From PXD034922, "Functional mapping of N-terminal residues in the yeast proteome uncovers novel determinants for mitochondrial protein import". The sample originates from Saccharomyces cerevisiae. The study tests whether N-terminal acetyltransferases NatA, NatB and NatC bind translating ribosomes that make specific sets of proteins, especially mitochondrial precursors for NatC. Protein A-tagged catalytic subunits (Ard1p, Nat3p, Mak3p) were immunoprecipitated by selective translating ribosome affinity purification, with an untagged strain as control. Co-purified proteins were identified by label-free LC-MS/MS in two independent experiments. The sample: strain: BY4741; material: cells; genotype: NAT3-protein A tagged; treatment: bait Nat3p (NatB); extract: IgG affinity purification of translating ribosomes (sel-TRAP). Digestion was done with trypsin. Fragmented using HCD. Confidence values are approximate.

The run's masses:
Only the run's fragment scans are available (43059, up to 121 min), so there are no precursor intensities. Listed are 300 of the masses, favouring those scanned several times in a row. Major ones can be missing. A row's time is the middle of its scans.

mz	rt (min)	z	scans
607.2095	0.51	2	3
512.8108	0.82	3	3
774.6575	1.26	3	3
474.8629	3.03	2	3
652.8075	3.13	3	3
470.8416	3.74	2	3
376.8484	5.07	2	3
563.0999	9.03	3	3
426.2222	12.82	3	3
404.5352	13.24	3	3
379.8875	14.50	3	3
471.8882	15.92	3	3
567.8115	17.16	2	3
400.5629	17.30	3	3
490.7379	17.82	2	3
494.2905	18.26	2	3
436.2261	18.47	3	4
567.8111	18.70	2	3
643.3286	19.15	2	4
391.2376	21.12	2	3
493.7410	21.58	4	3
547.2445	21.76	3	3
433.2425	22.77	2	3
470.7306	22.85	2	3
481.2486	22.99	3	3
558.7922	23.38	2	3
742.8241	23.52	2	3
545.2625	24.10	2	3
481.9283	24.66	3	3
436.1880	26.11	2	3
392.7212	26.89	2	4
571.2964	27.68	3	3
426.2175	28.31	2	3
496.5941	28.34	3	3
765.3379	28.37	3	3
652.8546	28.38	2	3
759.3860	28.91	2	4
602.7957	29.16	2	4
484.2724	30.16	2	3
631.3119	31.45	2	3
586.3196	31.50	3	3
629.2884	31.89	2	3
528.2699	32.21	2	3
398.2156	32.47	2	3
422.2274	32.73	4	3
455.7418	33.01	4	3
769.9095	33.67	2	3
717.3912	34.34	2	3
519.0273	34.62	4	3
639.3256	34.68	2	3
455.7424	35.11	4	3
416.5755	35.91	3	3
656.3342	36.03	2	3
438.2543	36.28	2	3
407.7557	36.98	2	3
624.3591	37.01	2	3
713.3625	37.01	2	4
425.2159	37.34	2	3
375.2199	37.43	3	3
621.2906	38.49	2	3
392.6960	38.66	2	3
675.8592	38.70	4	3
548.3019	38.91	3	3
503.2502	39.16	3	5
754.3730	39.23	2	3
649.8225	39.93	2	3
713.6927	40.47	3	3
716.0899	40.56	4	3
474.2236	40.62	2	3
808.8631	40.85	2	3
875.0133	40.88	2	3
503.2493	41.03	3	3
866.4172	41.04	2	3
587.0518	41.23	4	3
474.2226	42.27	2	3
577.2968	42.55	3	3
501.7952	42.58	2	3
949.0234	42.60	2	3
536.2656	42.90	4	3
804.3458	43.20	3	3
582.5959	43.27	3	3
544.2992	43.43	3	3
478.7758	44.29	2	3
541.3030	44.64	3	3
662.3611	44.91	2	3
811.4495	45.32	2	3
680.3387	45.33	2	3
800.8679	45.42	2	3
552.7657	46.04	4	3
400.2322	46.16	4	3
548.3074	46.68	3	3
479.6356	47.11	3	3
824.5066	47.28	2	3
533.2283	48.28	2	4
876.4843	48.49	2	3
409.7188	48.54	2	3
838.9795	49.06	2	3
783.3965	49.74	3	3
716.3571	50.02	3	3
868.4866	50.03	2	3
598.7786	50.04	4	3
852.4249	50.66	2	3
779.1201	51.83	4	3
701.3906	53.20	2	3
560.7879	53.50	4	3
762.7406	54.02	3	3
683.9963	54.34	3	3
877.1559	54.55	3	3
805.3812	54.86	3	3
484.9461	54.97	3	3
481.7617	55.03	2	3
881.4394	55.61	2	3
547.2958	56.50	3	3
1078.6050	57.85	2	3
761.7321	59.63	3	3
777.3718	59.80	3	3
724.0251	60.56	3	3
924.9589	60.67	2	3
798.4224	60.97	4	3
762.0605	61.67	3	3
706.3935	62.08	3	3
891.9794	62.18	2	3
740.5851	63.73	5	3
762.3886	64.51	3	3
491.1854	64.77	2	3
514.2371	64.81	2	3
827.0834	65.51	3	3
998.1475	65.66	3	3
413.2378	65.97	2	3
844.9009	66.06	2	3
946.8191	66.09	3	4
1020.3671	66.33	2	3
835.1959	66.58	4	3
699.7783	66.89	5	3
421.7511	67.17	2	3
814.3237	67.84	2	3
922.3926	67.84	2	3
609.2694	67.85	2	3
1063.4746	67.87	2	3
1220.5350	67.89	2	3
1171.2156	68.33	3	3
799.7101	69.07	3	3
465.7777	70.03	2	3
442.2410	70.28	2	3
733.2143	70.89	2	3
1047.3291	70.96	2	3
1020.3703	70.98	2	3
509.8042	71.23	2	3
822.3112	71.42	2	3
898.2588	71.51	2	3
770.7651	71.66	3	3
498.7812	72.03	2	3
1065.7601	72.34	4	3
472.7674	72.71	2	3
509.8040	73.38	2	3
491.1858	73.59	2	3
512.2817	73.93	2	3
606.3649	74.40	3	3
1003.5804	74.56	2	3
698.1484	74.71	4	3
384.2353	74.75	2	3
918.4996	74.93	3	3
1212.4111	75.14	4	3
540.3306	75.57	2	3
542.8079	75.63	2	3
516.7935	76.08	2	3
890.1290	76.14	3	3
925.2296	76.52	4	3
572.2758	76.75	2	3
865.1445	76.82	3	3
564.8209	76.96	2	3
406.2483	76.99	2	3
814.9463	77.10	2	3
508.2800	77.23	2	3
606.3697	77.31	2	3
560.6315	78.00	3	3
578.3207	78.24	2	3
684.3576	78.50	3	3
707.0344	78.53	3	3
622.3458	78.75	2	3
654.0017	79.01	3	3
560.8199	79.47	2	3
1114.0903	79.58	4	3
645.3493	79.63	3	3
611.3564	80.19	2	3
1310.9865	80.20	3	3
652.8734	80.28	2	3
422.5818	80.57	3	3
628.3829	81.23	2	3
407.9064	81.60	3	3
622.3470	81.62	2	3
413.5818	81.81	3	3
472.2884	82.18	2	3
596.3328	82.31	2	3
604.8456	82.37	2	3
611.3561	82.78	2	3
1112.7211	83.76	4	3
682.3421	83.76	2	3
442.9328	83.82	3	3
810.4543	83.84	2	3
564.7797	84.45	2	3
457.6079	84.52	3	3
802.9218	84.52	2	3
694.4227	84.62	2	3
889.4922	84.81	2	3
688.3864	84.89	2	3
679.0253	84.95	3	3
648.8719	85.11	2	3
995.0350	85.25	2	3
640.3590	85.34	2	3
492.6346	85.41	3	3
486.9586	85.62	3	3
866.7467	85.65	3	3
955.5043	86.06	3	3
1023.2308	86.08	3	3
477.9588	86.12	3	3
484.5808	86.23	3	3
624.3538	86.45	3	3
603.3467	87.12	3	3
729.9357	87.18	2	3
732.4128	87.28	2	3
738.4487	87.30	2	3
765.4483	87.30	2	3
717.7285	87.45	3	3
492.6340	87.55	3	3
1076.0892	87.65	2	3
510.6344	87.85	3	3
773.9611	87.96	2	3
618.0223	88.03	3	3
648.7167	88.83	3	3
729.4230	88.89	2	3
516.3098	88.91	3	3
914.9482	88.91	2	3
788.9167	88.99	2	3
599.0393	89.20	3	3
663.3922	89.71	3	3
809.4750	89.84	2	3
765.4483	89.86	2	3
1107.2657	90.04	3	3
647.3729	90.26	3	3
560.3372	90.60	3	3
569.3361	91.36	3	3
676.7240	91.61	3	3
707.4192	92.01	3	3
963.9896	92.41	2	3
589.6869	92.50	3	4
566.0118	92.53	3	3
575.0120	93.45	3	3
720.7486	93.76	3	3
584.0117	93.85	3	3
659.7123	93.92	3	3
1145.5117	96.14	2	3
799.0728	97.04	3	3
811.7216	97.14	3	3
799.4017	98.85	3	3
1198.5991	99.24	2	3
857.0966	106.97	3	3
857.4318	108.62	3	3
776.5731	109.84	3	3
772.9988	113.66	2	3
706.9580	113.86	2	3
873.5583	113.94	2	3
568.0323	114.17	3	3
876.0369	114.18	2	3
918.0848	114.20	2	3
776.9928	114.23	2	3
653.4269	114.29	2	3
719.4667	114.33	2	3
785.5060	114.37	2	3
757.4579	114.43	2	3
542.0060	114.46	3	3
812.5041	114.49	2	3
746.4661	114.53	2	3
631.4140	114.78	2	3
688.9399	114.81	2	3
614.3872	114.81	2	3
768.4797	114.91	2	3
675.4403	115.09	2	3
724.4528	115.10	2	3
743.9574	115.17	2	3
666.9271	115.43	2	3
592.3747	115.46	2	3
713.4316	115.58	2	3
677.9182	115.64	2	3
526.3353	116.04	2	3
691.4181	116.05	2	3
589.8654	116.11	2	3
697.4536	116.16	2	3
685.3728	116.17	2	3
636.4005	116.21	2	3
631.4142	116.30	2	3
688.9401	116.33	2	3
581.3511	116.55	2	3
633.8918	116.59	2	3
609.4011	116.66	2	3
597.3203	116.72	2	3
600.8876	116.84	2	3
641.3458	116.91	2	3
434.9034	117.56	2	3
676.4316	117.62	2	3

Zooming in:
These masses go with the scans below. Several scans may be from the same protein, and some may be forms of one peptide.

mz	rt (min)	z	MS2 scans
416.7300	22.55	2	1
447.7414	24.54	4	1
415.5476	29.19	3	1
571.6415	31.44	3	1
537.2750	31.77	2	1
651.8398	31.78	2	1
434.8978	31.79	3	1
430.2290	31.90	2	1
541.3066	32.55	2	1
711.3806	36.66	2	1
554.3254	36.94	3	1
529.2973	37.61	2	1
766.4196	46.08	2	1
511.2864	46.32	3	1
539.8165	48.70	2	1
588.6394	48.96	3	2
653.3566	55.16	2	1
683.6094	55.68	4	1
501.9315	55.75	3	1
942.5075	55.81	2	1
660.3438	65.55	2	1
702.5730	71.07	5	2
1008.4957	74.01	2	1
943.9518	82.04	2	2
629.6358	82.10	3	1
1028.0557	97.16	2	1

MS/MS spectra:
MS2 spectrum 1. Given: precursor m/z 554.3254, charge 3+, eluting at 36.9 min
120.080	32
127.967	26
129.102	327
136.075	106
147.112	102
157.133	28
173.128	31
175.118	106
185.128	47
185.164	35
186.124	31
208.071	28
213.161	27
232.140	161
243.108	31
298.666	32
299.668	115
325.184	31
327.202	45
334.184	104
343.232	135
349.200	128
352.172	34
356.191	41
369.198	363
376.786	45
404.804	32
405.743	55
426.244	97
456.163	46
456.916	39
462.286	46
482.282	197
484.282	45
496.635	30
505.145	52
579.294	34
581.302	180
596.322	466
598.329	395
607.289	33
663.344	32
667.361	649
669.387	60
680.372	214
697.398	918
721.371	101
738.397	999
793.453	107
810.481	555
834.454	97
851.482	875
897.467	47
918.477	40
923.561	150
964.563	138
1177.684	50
Rank 1: KNQLNVILAANLHGR, probability 0.99
Protein: rRNA biogenesis protein RRP5 (RRP5, Q05022)
Peak annotations: y7 at 738.397, b6 at 697.398, y8 at 851.482, y6 at 667.361, b7 at 810.481, y5 at 596.322, b5 at 598.329, y3 at 369.198, b6-NH3 at 680.372, y4 at 482.282, b5-NH3 at 581.302, y2 at 232.140, b8 at 923.561, y9 at 964.563, b6++ at 349.200, b5++ at 299.668, b7-NH3 at 793.453, y1 at 175.118, y6++ at 334.184, y7-NH3 at 721.371, y8++ at 426.244, y8-NH3 at 834.454, b7++ at 405.743, y11 at 1177.684, int LA at 185.128, b8++ at 462.286, b4 at 484.282, int LNV at 327.202, int NQL at 356.191, int VI-CO at 185.164, y3-NH3 at 352.172, y5-NH3 at 579.294, y5++ at 298.666, int NQ at 243.108, int LA-CO at 157.133, int VI at 213.161

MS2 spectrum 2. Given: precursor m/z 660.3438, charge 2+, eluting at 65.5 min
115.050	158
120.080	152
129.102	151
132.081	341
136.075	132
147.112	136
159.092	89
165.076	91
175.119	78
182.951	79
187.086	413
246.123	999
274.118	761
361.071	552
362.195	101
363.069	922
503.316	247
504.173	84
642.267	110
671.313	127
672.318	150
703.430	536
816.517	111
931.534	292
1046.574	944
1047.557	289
Rank 1: SWDDLSIGSIVK, probability 0.99
Protein: rRNA biogenesis protein RRP5 (RRP5, Q05022)
Peak annotations: a2 at 246.123, y10 at 1046.574, b2 at 274.118, y7 at 703.430, y9 at 931.534, y5 at 503.316, y1-H2O at 129.102, y1 at 147.112, y8 at 816.517, imm W at 159.092, b4 at 504.173

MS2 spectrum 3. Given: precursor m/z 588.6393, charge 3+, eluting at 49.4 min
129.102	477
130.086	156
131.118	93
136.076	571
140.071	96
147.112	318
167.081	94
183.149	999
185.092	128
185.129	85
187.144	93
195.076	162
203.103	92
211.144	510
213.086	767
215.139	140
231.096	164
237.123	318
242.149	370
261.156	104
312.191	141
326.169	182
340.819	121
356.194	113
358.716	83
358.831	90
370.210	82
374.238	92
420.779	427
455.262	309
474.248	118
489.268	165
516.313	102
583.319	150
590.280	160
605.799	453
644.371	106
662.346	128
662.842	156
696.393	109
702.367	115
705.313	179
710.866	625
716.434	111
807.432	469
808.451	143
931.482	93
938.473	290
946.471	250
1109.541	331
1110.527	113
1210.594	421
Rank 1: ETLPLTYDDVKDLNK, probability 0.99
Protein: rRNA biogenesis protein RRP5 (RRP5, Q05022)
Peak annotations: int LP-CO at 183.149, b2-H2O at 213.086, y12++ at 710.866, imm Y at 136.076, int LP at 211.144, y1-H2O at 129.102, y10++ at 605.799, y10 at 1210.594, y9 at 1109.541, y1 at 147.112, y8 at 946.471, b3-H2O at 326.169, y4 at 489.268, b2 at 231.096, int PLTYD at 590.280, y1-NH3 at 130.086, y11++ M+1 at 662.842, int TLP at 312.191, int TL at 215.139, y11++ at 662.346, y12+++ at 474.248, y12-NH3++ at 702.367, y6 at 716.434, y2 at 261.156, int TL-CO at 187.144, y3 at 374.238, a2 at 203.103, y6++ at 358.716

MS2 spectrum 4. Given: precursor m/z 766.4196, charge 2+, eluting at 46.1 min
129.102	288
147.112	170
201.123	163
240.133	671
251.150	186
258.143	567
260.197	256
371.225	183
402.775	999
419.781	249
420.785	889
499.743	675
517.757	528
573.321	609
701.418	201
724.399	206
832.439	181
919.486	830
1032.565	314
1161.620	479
Rank 1: ASVLELSMKPSELK, probability 0.90
Protein: rRNA biogenesis protein RRP5 (RRP5, Q05022)
Peak annotations: y8 at 919.486, b3-H2O at 240.133, y5 at 573.321, b3 at 258.143, y10 at 1161.620, y9 at 1032.565, y1-H2O at 129.102, y2 at 260.197, y6 at 701.418, b4 at 371.225, y7 at 832.439, y1 at 147.112, int LS at 201.123

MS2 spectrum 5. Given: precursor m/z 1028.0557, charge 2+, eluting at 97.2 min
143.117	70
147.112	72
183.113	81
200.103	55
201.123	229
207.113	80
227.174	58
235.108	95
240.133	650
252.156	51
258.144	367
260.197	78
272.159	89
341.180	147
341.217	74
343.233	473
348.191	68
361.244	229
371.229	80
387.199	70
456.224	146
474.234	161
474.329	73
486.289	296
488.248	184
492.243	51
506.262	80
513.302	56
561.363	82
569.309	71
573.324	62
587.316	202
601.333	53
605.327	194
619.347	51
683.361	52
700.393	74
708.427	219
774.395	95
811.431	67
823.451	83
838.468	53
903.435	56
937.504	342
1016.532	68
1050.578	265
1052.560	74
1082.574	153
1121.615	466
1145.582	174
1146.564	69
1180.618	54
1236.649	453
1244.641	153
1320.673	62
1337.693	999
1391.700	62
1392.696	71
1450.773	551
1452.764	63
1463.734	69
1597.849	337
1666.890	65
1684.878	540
Rank 1: VTGISFITDALNDFSLTLK, probability 0.99
Protein: rRNA biogenesis protein RRP5 (RRP5, Q05022)
Peak annotations: y12 at 1337.693, b3-H2O at 240.133, y13 at 1450.773, y15 at 1684.878, y3-H2O at 343.233, y10 at 1121.615, y11 at 1236.649, b3 at 258.144, y8 at 937.504, y14 at 1597.849, y9 at 1050.578, b2 at 201.123, y3 at 361.244, y6 at 708.427, b6-H2O at 587.316, b6 at 605.327, int SF at 235.108, int TGI at 272.159, y7 at 823.451, y5 at 561.363, b2-H2O at 183.113, b4 at 371.229, int SF-CO at 207.113, y2 at 260.197, b7-H2O at 700.393, y4 at 474.329, y1 at 147.112, int ISF at 348.191, y15-H2O at 1666.890, y12-NH3 at 1320.673

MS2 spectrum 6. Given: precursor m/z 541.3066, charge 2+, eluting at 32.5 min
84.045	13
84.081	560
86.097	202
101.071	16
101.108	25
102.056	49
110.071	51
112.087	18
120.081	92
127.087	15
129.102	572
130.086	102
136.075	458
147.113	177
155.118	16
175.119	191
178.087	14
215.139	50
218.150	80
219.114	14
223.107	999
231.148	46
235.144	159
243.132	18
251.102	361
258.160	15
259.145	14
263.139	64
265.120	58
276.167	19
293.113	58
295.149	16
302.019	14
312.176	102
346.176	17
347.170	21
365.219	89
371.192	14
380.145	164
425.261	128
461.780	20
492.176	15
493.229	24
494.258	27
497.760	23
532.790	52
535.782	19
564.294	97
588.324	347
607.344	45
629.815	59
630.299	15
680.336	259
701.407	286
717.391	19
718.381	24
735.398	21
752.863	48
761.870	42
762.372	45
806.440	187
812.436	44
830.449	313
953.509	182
Rank 1: KFAQLEFAK, probability 0.99
Protein: rRNA biogenesis protein RRP5 (RRP5, Q05022)
Peak annotations: y1-H2O at 129.102, imm K-NH3 at 84.081, imm L/I at 86.097, y7 at 806.440, y8 at 953.509, y1 at 147.113, y1-NH3 at 130.086, imm F at 120.081, y3 at 365.219, y2 at 218.150, p-NH3++ at 532.790, imm E at 102.056, y5 at 607.344, y4 at 494.258, a1 at 101.108, y6-NH3 at 718.381, y6 at 735.398, b2 at 276.167, b6 at 717.391, imm Q at 101.071, b2-H2O at 258.160, b2-NH3 at 259.145, imm E-H2O at 84.045

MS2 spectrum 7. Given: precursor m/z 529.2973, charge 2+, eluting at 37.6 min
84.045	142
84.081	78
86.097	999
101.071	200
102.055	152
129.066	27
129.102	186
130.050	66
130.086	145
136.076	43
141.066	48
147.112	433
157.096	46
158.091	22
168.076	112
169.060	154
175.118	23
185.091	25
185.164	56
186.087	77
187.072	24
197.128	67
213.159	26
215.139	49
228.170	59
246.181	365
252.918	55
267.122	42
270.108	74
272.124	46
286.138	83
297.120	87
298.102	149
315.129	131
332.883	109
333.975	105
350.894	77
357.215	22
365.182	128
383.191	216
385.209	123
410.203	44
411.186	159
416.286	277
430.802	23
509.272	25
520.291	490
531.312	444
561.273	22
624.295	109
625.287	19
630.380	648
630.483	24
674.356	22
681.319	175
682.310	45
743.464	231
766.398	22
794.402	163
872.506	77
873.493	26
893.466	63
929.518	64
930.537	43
Rank 1: QGEIVDGIVK, probability 0.99
Protein: rRNA biogenesis protein RRP5 (RRP5, Q05022)
Peak annotations: imm L/I at 86.097, y6 at 630.380, p-H2O++ at 520.291, y5 at 531.312, y1 at 147.112, y2 at 246.181, y4 at 416.286, y7 at 743.464, a1 at 101.071, y1-H2O at 129.102, b7-H2O at 681.319, b8-H2O at 794.402, b4-NH3 at 411.186, b2-NH3 at 169.060, imm E at 102.055, b3-NH3 at 298.102, y1-NH3 at 130.086, imm E-H2O at 84.045, b3 at 315.129, int IVDG at 385.209, b2-H2O at 168.076, b6-H2O at 624.295, b3-H2O at 297.120, int DGI at 286.138, imm K-NH3 at 84.081, b2 at 186.087, y8 at 872.506, b9-H2O at 893.466, y2-H2O at 228.170, int IV-CO at 185.164, int VDG at 272.124, b4-H2O at 410.203, int IV at 213.159, b5-H2O at 509.272, int GE at 187.072, a2 at 158.091, b6-NH3 at 625.287

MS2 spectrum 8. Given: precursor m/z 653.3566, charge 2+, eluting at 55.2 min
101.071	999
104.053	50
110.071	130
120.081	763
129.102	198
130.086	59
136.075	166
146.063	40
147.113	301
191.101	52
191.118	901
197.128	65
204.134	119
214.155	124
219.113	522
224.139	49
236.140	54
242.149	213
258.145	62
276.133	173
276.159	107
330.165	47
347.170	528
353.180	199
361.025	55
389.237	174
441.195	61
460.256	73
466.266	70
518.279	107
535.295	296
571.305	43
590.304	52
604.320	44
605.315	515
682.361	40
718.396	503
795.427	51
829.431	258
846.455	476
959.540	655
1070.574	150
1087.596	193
Rank 1: AFQLQLSEIEK, probability 0.99
Protein: rRNA biogenesis protein RRP5 (RRP5, Q05022)
Peak annotations: imm Q at 101.071, a2 at 191.118, imm F at 120.081, y8 at 959.540, b3 at 347.170, b2 at 219.113, y5 at 605.315, y6 at 718.396, y7 at 846.455, y1 at 147.113, y9-H2O++ at 535.295, y7-NH3 at 829.431, int QL at 242.149, y1-H2O at 129.102, y9 at 1087.596, y3 at 389.237, int FQ at 276.133, y9-NH3 at 1070.574, int QL-CO at 214.155, y2 at 276.159, y4 at 518.279, b4 at 460.256, y2-H2O at 258.145, y1-NH3 at 130.086, int LSE at 330.165

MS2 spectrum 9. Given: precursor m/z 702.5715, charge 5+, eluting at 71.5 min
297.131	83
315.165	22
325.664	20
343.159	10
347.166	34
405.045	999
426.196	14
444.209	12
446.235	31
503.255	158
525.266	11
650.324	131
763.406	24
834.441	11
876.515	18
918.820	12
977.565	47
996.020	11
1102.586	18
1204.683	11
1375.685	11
Rank 1: LDNTVNVTGLAHITEIADKKPEDLSALFGVGDR, probability 0.90
Protein: rRNA biogenesis protein RRP5 (RRP5, Q05022)
Peak annotations: y5 at 503.255, y6 at 650.324, y3 at 347.166, y4 at 446.235, y7 at 763.406, a3 at 315.165, y6++ at 325.664, b4-H2O at 426.196, b4 at 444.209, y13 at 1375.685, y8 at 834.441, b5-H2O at 525.266, b3 at 343.159

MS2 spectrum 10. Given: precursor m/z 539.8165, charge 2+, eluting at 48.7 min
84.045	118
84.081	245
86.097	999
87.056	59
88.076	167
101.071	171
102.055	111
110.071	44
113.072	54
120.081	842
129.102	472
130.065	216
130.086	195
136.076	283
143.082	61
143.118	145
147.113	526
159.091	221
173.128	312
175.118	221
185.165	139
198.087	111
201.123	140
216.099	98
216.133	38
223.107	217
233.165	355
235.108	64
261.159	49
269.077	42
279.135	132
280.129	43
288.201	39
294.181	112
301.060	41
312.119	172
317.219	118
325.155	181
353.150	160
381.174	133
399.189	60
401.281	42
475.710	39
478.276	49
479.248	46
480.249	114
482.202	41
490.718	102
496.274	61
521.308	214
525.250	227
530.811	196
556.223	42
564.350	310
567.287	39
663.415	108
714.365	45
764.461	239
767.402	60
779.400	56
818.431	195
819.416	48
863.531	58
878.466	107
Rank 1: QSVTVYLLR, probability 0.99
Protein: rRNA biogenesis protein RRP5 (RRP5, Q05022)
Peak annotations: imm L/I at 86.097, y4 at 564.350, imm Y at 136.076, y6 at 764.461, y1 at 175.118, p-H2O++ at 530.811, a1 at 101.071, imm Q-NH3 at 84.045, b2-H2O at 198.087, y5 at 663.415, b2 at 216.099, b4-NH3 at 399.189, y7 at 863.531, y3 at 401.281, y2 at 288.201

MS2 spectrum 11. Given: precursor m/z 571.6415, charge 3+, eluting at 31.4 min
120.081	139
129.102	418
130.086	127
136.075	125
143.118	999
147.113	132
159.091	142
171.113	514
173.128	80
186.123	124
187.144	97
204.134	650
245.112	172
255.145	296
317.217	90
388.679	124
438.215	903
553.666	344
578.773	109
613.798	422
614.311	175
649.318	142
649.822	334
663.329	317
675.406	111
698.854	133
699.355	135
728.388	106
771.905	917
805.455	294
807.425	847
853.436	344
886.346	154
Rank 1: VASIDREHGFVNAIGK, probability 0.98
Protein: rRNA biogenesis protein RRP5 (RRP5, Q05022)
Peak annotations: a2 at 143.118, y14++ at 771.905, y15++ at 807.425, y2 at 204.134, b2 at 171.113, y1-H2O at 129.102, b12++ at 663.329, y8 at 805.455, imm F at 120.081, b13++ M+1 at 699.355, b13++ at 698.854, y1 at 147.113, y1-NH3 at 130.086, y2-H2O at 186.123, y13++ at 728.388, y3 at 317.217

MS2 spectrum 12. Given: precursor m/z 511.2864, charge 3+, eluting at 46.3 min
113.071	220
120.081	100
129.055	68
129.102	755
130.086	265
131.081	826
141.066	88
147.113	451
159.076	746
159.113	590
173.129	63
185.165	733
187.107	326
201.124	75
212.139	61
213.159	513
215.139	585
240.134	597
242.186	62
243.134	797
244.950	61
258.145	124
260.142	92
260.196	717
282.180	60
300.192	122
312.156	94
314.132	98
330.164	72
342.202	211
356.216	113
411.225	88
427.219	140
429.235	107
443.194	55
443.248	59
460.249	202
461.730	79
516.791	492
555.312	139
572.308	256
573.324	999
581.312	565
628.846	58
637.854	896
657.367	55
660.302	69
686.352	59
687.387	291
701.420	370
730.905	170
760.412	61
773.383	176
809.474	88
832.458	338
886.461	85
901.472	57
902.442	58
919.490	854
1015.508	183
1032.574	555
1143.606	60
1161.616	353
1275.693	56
Same neutral mass as scan 4, in a different charge state and at about the same time. Recurring here: that scan's y1, y2, y5, y6, y7, y8, y9 and y10.
Rank 1: ASVLELSMKPSELK, probability 0.99
Protein: rRNA biogenesis protein RRP5 (RRP5, Q05022)
Peak annotations: y5 at 573.324, y11++ at 637.854, y8 at 919.490, a2 at 131.081, int LE at 243.134, y1-H2O at 129.102, b2 at 159.076, int VL-CO at 185.165, y2 at 260.196, b3-H2O at 240.134, int SV-CO at 159.113, int LE-CO at 215.139, y10++ at 581.312, y9 at 1032.574, int VL at 213.159, y9++ at 516.791, y1 at 147.113, y6 at 701.420, y10 at 1161.616, y7 at 832.458, int SV at 187.107, y12++ at 687.387, y1-NH3 at 130.086, b11++ at 572.308, int VLE at 342.202, y8++ at 460.249, y13++ at 730.905, int PSEL at 427.219, y5-H2O at 555.312, b3 at 258.145, int SVL at 300.192, int LEL at 356.216, int SVLE at 429.235, int PSE at 314.132, int ELS-H2O at 312.156, int MK at 260.142, b2-H2O at 141.066, int LS at 201.124, int ELS at 330.164, int LS-CO at 173.129, y2-H2O at 242.186, int SVL-H2O at 282.180, b11 at 1143.606, int LELS at 443.248, y11-H2O++ at 628.846, y8-H2O at 901.472

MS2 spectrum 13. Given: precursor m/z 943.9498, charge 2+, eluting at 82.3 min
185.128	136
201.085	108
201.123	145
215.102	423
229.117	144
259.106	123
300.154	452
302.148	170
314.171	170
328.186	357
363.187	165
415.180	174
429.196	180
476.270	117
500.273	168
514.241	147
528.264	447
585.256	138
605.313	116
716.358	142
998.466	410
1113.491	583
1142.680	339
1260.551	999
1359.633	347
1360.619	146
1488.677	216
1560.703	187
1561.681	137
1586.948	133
Rank 1: VDIAEVFDTYEEITDK, probability 0.99
Protein: rRNA biogenesis protein RRP5 (RRP5, Q05022)
Peak annotations: y10 at 1260.551, y9 at 1113.491, int DIA at 300.154, b5 at 528.264, b2 at 215.102, y8 at 998.466, b3 at 328.186, y11 at 1359.633, y12 at 1488.677, int DIAE at 429.196, int IAE at 314.171, a5 at 500.273, y3 at 363.187, int DI-CO at 201.123, int DI at 229.117, int IA at 185.128, y4 at 476.270, y5 at 605.313, int AE at 201.085

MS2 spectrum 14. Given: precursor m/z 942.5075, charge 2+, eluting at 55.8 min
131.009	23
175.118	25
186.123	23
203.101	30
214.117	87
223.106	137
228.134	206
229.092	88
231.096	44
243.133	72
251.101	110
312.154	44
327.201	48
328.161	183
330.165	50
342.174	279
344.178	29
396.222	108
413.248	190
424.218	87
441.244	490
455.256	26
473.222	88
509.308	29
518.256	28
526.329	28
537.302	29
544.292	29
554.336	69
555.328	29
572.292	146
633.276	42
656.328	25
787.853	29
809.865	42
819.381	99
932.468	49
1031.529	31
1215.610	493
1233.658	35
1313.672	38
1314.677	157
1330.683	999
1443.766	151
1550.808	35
Rank 1: INNVIPTTVLSVDEQNK, probability 0.99
Protein: rRNA biogenesis protein RRP5 (RRP5, Q05022)
Peak annotations: y12 at 1330.683, y11-H2O at 1215.610, b4 at 441.244, b3 at 342.174, b2 at 228.134, a4 at 413.248, int NNV at 328.161, y13 at 1443.766, y7 at 819.381, int NN at 229.092, int NV at 214.117, b4-NH3 at 424.218, y8 at 932.468, int NVI at 327.201, y5 at 633.276, y9 at 1031.529, int TT at 203.101, b5-NH3 at 537.302, y4 at 518.256, int NV-CO at 186.123
Probably mixed in: TEIEVVPLTEEEQIEK [z=2] - b2 at 231.096, b3 at 344.178, b4 at 473.222, b5 at 572.292, y11 at 1314.677

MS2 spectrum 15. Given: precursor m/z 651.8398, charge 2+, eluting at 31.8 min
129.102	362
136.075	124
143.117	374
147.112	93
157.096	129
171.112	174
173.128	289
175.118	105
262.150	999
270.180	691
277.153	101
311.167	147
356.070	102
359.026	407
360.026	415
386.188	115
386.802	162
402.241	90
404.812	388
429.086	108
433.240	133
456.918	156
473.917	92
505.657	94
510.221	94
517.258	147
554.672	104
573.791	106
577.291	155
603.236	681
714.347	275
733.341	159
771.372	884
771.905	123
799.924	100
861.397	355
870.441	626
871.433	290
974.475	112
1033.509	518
Rank 1: GVIYVGHLSDSR, probability 0.90
Protein: rRNA biogenesis protein RRP5 (RRP5, Q05022)
Peak annotations: y2 at 262.150, y7 at 771.372, b3 at 270.180, y8 at 870.441, y9 at 1033.509, a2 at 129.102, y6 at 714.347, y5 at 577.291, y9++ at 517.258, b4 at 433.240, b2 at 157.096, imm Y at 136.075, y7++ at 386.188, y10++ at 573.791, y1 at 175.118, int IY at 277.153

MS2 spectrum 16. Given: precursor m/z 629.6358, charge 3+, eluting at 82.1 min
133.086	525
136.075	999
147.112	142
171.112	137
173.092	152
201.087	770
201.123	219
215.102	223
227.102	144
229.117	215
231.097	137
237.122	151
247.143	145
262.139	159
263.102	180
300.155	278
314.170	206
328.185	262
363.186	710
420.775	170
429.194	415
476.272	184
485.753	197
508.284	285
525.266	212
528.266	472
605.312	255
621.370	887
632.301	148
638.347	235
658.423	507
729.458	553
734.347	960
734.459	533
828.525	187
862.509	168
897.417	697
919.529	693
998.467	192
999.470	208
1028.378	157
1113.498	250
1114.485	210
Same neutral mass as scan 13, in a different charge state and at about the same time. Recurring here: that scan's b2, b3, b5, y3, y4, y5, y8 and y9.
Rank 1: VDIAEVFDTYEEITDK, probability 0.99
Protein: rRNA biogenesis protein RRP5 (RRP5, Q05022)
Peak annotations: imm Y at 136.075, y6 at 734.347, y3 at 363.186, y7 at 897.417, b5 at 528.266, int DIAE at 429.194, int DIA at 300.155, b3 at 328.185, y5 at 605.312, y9 at 1113.498, b2 at 215.102, y8 M+1 at 999.470, int IAE at 314.170, y8 at 998.467, y4 at 476.272, y2 at 262.139, y3-H2O++ at 173.092, y1 at 147.112

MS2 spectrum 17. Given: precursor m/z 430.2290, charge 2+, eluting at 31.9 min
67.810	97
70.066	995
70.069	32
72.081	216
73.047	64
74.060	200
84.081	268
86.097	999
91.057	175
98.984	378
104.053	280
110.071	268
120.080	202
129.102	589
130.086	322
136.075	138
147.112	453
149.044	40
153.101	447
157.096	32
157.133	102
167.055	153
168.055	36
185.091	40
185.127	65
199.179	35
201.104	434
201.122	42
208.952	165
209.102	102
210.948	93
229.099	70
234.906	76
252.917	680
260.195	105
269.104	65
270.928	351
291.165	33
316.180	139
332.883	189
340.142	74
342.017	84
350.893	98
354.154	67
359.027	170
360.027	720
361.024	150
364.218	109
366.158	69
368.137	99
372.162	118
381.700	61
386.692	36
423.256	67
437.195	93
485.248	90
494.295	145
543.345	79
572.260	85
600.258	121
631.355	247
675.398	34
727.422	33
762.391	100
Rank 1: PMHAYIK, probability 0.99
Protein: rRNA biogenesis protein RRP5 (RRP5, Q05022)
Peak annotations: imm L/I at 86.097, imm P at 70.066, y1-H2O at 129.102, y1 at 147.112, a2 at 201.104, y1-NH3 at 130.086, imm M at 104.053, imm K-NH3 at 84.081, imm H at 110.071, y5 at 631.355, y4 at 494.295, y5++ at 316.180, imm Y at 136.075, b5 at 600.258, int HAY at 372.162, y2 at 260.195, int HA at 209.102, y6 at 762.391, b4 at 437.195, int HAYI at 485.248, a5 at 572.260, int MHA at 340.142, b2 at 229.099, b3 at 366.158, y3 at 423.256, int MH at 269.104, y6++ at 381.700

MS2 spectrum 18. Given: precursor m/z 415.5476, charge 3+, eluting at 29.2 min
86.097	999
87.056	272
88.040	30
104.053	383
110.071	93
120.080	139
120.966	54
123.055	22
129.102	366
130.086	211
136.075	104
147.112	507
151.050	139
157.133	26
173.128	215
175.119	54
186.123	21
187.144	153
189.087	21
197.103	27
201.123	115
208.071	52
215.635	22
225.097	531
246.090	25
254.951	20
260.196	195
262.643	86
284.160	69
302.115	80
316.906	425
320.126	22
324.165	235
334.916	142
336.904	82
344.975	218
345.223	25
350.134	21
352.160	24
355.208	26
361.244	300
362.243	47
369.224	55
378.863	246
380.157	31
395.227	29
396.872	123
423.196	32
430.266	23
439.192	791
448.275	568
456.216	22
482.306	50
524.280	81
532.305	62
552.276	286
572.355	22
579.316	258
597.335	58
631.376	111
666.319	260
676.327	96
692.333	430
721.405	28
Rank 1: SHVDINMSTIK, probability 0.99
Protein: rRNA biogenesis protein RRP5 (RRP5, Q05022)
Peak annotations: imm L/I at 86.097, b4 at 439.192, y4 at 448.275, b2 at 225.097, y1 at 147.112, imm M at 104.053, y1-H2O at 129.102, y3 at 361.244, b5 at 552.276, imm N at 87.056, b6 at 666.319, y5 at 579.316, b3 at 324.165, y1-NH3 at 130.086, y2 at 260.196, y6-NH3 at 676.327, imm H at 110.071, a5 at 524.280, int MST-H2O at 302.115, imm D at 88.040, a2 at 197.103, int NM at 246.090, int HVD at 352.160, y4-H2O at 430.266, y4-H2O++ at 215.635, int MST at 320.126, int ST at 189.087

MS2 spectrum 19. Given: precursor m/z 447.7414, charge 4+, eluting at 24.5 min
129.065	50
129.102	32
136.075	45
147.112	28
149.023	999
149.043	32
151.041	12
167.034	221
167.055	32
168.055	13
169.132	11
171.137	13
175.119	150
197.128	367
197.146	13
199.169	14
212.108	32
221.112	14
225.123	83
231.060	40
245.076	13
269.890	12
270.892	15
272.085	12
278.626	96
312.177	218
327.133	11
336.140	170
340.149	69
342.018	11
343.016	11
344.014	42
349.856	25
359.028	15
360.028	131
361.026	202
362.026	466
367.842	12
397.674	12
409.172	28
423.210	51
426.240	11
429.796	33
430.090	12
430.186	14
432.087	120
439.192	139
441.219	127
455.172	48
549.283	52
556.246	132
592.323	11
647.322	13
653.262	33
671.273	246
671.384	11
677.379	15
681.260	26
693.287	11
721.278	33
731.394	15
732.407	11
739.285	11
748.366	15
Rank 1: KKVESNIEDPVDSSIK, probability 0.60
Protein: rRNA biogenesis protein RRP5 (RRP5, Q05022), if the peptide is right
Peak annotations: y5 at 549.283, b2++ at 129.102, y1 at 147.112

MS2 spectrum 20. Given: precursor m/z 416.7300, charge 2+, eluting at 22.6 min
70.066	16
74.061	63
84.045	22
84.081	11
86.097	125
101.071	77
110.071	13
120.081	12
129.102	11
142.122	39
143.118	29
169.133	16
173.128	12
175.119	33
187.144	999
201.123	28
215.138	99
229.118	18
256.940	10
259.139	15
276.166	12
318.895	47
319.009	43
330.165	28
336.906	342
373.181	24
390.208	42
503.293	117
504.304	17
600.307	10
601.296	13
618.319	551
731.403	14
Rank 1: TIDINTR, probability 0.99
Protein: rRNA biogenesis protein RRP5 (RRP5, Q05022)
Peak annotations: a2 at 187.144, y5 at 618.319, imm L/I at 86.097, y4 at 503.293, b2 at 215.138, a1 at 74.061, y3 at 390.208, y1 at 175.119, int ID-CO at 201.123, b3 at 330.165, y3-NH3 at 373.181, int ID at 229.118, y2-NH3 at 259.139, y6 at 731.403, y5-NH3 at 601.296, y2 at 276.166, y5-H2O at 600.307

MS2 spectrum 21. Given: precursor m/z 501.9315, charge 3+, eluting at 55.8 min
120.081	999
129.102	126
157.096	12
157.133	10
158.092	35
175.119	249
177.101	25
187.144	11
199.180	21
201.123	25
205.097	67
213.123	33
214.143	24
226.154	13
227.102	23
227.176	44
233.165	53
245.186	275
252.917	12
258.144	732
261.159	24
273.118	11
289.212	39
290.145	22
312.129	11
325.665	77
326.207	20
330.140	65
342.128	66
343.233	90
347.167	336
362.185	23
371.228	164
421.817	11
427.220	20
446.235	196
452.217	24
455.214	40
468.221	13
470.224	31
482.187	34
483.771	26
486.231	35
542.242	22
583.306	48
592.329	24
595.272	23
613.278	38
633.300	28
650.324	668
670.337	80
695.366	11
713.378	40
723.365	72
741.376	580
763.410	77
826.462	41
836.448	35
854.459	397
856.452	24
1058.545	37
Compared with scan 9, this peptide measures about 2005.05 Da lighter. Recurring here: that scan's y3, y4, y6, y6++ and y7.
Rank 1: KPEDLSALFGVGDR, probability 0.99
Protein: rRNA biogenesis protein RRP5 (RRP5, Q05022)
Peak annotations: imm F at 120.081, y6 at 650.324, b7 at 741.376, b8 at 854.459, y3 at 347.167, y1 at 175.119, y4 at 446.235, int GV-CO at 129.102, b6 at 670.337, y6++ at 325.665, y7 at 763.410, b7-H2O at 723.365, int FG at 205.097, int PED at 342.128, y3-NH3 at 330.140, int LF-CO at 233.165, b5 at 583.306, a8 at 826.462, a7 at 713.378, int PEDL at 455.214, int PEDLSA at 613.278, b10 at 1058.545, y5-NH3 at 486.231, b8-H2O at 836.448, y1-NH3 at 158.092, b4 at 470.224, y6-NH3 at 633.300, int LS at 201.123, int FG-CO at 177.101, b4-H2O at 452.217, int LF at 261.159, b4-NH3++ at 227.102, b7-H2O++ at 362.185, int PEDLS at 542.242, y2 at 290.145, b2 at 226.154, int GV at 157.096, y2-NH3 at 273.118

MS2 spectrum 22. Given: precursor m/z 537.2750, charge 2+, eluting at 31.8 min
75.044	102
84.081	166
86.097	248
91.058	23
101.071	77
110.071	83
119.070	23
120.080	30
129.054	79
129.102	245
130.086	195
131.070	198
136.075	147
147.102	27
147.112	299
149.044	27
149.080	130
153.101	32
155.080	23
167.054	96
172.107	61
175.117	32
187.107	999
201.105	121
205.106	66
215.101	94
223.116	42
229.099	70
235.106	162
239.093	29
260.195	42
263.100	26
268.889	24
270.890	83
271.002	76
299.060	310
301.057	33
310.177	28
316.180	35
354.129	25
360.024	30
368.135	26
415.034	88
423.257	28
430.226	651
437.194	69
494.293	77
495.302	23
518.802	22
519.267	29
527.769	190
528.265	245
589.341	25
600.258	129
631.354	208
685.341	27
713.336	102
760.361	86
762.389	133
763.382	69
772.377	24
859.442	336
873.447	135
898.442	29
Relative to scan 17, the neutral mass is about 214.09 Da heavier. The peaks in common include scan 17's y1, y2, y3, y4, y5, y5++ and y6.
Rank 1: DVPMHAYIK, probability 0.99
Protein: rRNA biogenesis protein RRP5 (RRP5, Q05022)
Peak annotations: a2 at 187.107, y7++ at 430.226, y7 at 859.442, y1 at 147.112, imm L/I at 86.097, p-H2O++ at 528.265, y1-H2O at 129.102, y5 at 631.354, y1-NH3 at 130.086, imm K-NH3 at 84.081, int AY at 235.106, imm Y at 136.075, y6 at 762.389, int PMHAY at 600.258, int PM-CO at 201.105, int PMHAYI at 713.336, b2 at 215.101, imm H at 110.071, y4 at 494.293, int PM at 229.099, int PMHA at 437.194, y2 at 260.195, y5++ at 316.180, y3 at 423.257

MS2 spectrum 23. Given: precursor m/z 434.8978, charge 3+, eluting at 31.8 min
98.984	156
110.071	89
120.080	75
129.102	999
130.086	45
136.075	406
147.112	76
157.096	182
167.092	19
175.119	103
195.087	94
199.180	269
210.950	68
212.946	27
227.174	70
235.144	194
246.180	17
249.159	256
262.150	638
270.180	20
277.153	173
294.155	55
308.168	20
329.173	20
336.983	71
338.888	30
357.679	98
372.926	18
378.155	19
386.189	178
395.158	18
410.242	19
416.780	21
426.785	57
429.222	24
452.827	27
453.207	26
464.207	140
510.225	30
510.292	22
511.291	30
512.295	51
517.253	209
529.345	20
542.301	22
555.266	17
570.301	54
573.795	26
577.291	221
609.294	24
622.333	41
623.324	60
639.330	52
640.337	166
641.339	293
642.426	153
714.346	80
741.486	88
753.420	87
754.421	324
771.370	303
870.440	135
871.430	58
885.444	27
Same neutral mass as scan 15, in a different charge state and at about the same time. Shared peaks include scan 15's y2, y5, y6, y7, y7++, y8, y9++ and y10++.
Rank 1: GVIYVGHLSDSR, probability 0.99
Protein: rRNA biogenesis protein RRP5 (RRP5, Q05022)
Peak annotations: a2 at 129.102, y2 at 262.150, imm Y at 136.075, y7 at 771.370, int IY-CO at 249.159, y5 at 577.291, y9++ at 517.253, b2 at 157.096, y7++ at 386.189, int IY at 277.153, y4 at 464.207, y8 at 870.440, y1 at 175.119, y6++ at 357.679, int GH at 195.087, imm H at 110.071, y6 at 714.346, y11++ at 623.324, int VGH at 294.155, int HLSD at 453.207, y10++ at 573.795, p-NH3+++ at 429.222, int GHL at 308.168, b3 at 270.180, int GH-CO at 167.092

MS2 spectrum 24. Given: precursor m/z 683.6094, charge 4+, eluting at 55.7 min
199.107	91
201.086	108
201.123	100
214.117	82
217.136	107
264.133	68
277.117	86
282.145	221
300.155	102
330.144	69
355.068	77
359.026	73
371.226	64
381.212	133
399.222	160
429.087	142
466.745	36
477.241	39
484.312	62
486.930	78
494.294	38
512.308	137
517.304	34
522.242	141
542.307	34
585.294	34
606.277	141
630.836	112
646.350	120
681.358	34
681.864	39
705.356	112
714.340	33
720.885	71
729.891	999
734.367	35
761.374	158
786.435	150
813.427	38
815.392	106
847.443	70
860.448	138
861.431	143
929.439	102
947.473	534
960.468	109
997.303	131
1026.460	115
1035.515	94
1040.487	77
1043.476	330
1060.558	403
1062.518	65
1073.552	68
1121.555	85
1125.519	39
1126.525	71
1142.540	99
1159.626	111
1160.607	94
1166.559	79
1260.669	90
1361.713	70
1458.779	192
Rank 1: EAFEDKINNVIPTTVLSVDEQNKK, probability 0.99
Protein: rRNA biogenesis protein RRP5 (RRP5, Q05022)
Peak annotations: y13++ at 729.891, y8 at 947.473, y9 at 1060.558, b9-H2O at 1043.476, int PTT-H2O at 282.145, y13 at 1458.779, int PTTV at 399.222, y6 at 761.374, y14++ at 786.435, b9-H2O++ at 522.242, y7 at 860.448, int PTTVL at 512.308, y5 at 646.350, y11++ at 630.836, y10 at 1159.626, b2 at 201.086, b7-H2O at 815.392, b8-H2O at 929.439, int PTT at 300.155, int TV at 201.123, b10-H2O at 1142.540, int PT at 199.107, y11 at 1260.669, int FE at 277.117, int NV at 214.117, y13+++ at 486.930, y13-H2O++ at 720.885, y12 at 1361.713, b3-H2O at 330.144, y12++ M+1 at 681.864, y4 at 517.304, y12++ at 681.358

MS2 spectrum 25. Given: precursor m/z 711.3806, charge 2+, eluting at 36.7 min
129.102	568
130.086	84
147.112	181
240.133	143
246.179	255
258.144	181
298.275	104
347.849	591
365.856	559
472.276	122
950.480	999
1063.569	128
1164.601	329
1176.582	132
Rank 1: KETLPLTYDDVK, probability 0.90
Protein: rRNA biogenesis protein RRP5 (RRP5, Q05022)
Peak annotations: y8 at 950.480, y1-H2O at 129.102, y10 at 1164.601, y2 at 246.179, b2 at 258.144, y1 at 147.112, b2-H2O at 240.133, b10 at 1176.582, y9 at 1063.569, b4 at 472.276, y1-NH3 at 130.086

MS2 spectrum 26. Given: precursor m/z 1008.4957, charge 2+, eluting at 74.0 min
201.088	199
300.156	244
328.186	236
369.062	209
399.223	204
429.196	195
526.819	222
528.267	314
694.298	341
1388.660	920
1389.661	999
Rank 1: VDIAEVFDTYEEITDKK as its M+1 isotope, probability 0.90
Protein: rRNA biogenesis protein RRP5 (RRP5, Q05022)
Peak annotations: y11 M+1 at 1389.661, y11 at 1388.660, b5 at 528.267, int DIA at 300.156, b3 at 328.186, b4 at 399.223, int AE at 201.088, int DIAE at 429.196

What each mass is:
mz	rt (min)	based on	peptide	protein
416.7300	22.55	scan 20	TIDINTR	RRP5
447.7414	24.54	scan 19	KKVESNIEDPVDSSIK (uncertain)	RRP5, if the peptide is right
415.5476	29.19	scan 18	SHVDINMSTIK	RRP5
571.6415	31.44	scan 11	VASIDREHGFVNAIGK	RRP5
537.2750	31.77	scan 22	DVPMHAYIK	RRP5
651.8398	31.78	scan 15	GVIYVGHLSDSR	RRP5
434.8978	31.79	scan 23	GVIYVGHLSDSR	RRP5
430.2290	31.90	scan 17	PMHAYIK	RRP5
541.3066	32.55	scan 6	KFAQLEFAK	RRP5
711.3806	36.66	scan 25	KETLPLTYDDVK	RRP5
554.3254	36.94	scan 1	KNQLNVILAANLHGR	RRP5
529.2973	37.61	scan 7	QGEIVDGIVK	RRP5
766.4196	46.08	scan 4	ASVLELSMKPSELK	RRP5
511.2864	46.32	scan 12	ASVLELSMKPSELK	RRP5
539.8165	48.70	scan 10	QSVTVYLLR	RRP5
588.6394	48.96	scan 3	ETLPLTYDDVKDLNK	RRP5
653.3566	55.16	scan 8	AFQLQLSEIEK	RRP5
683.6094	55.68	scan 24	EAFEDKINNVIPTTVLSVDEQNKK	RRP5
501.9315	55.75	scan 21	KPEDLSALFGVGDR	RRP5
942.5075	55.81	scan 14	INNVIPTTVLSVDEQNK	RRP5
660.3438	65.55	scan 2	SWDDLSIGSIVK	RRP5
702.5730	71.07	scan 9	LDNTVNVTGLAHITEIADKKPEDLSALFGVGDR	RRP5
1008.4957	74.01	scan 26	VDIAEVFDTYEEITDKK as its M+1 isotope	RRP5
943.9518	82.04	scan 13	VDIAEVFDTYEEITDK	RRP5
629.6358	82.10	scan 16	VDIAEVFDTYEEITDK	RRP5
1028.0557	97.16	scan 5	VTGISFITDALNDFSLTLK	RRP5

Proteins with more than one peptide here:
- Scans 1, 2, 3, 4, 5, 6, 7, 8, 9, 10, 11, 12, 13, 14, 15, 16, 17, 18, 20, 21, 22, 23, 24, 25 and 26: 22 peptides of rRNA biogenesis protein RRP5 (RRP5, Q05022). These scans cover residues 722-733, 778-802, 842-850, 888-899, 907-938, 975-988, 1060-1086, 1111-1153, 1176-1185, 1284-1316, 1450-1456, 1483-1493 and 1623-1631 of its 1729 residues. Scan 19 may belong here too.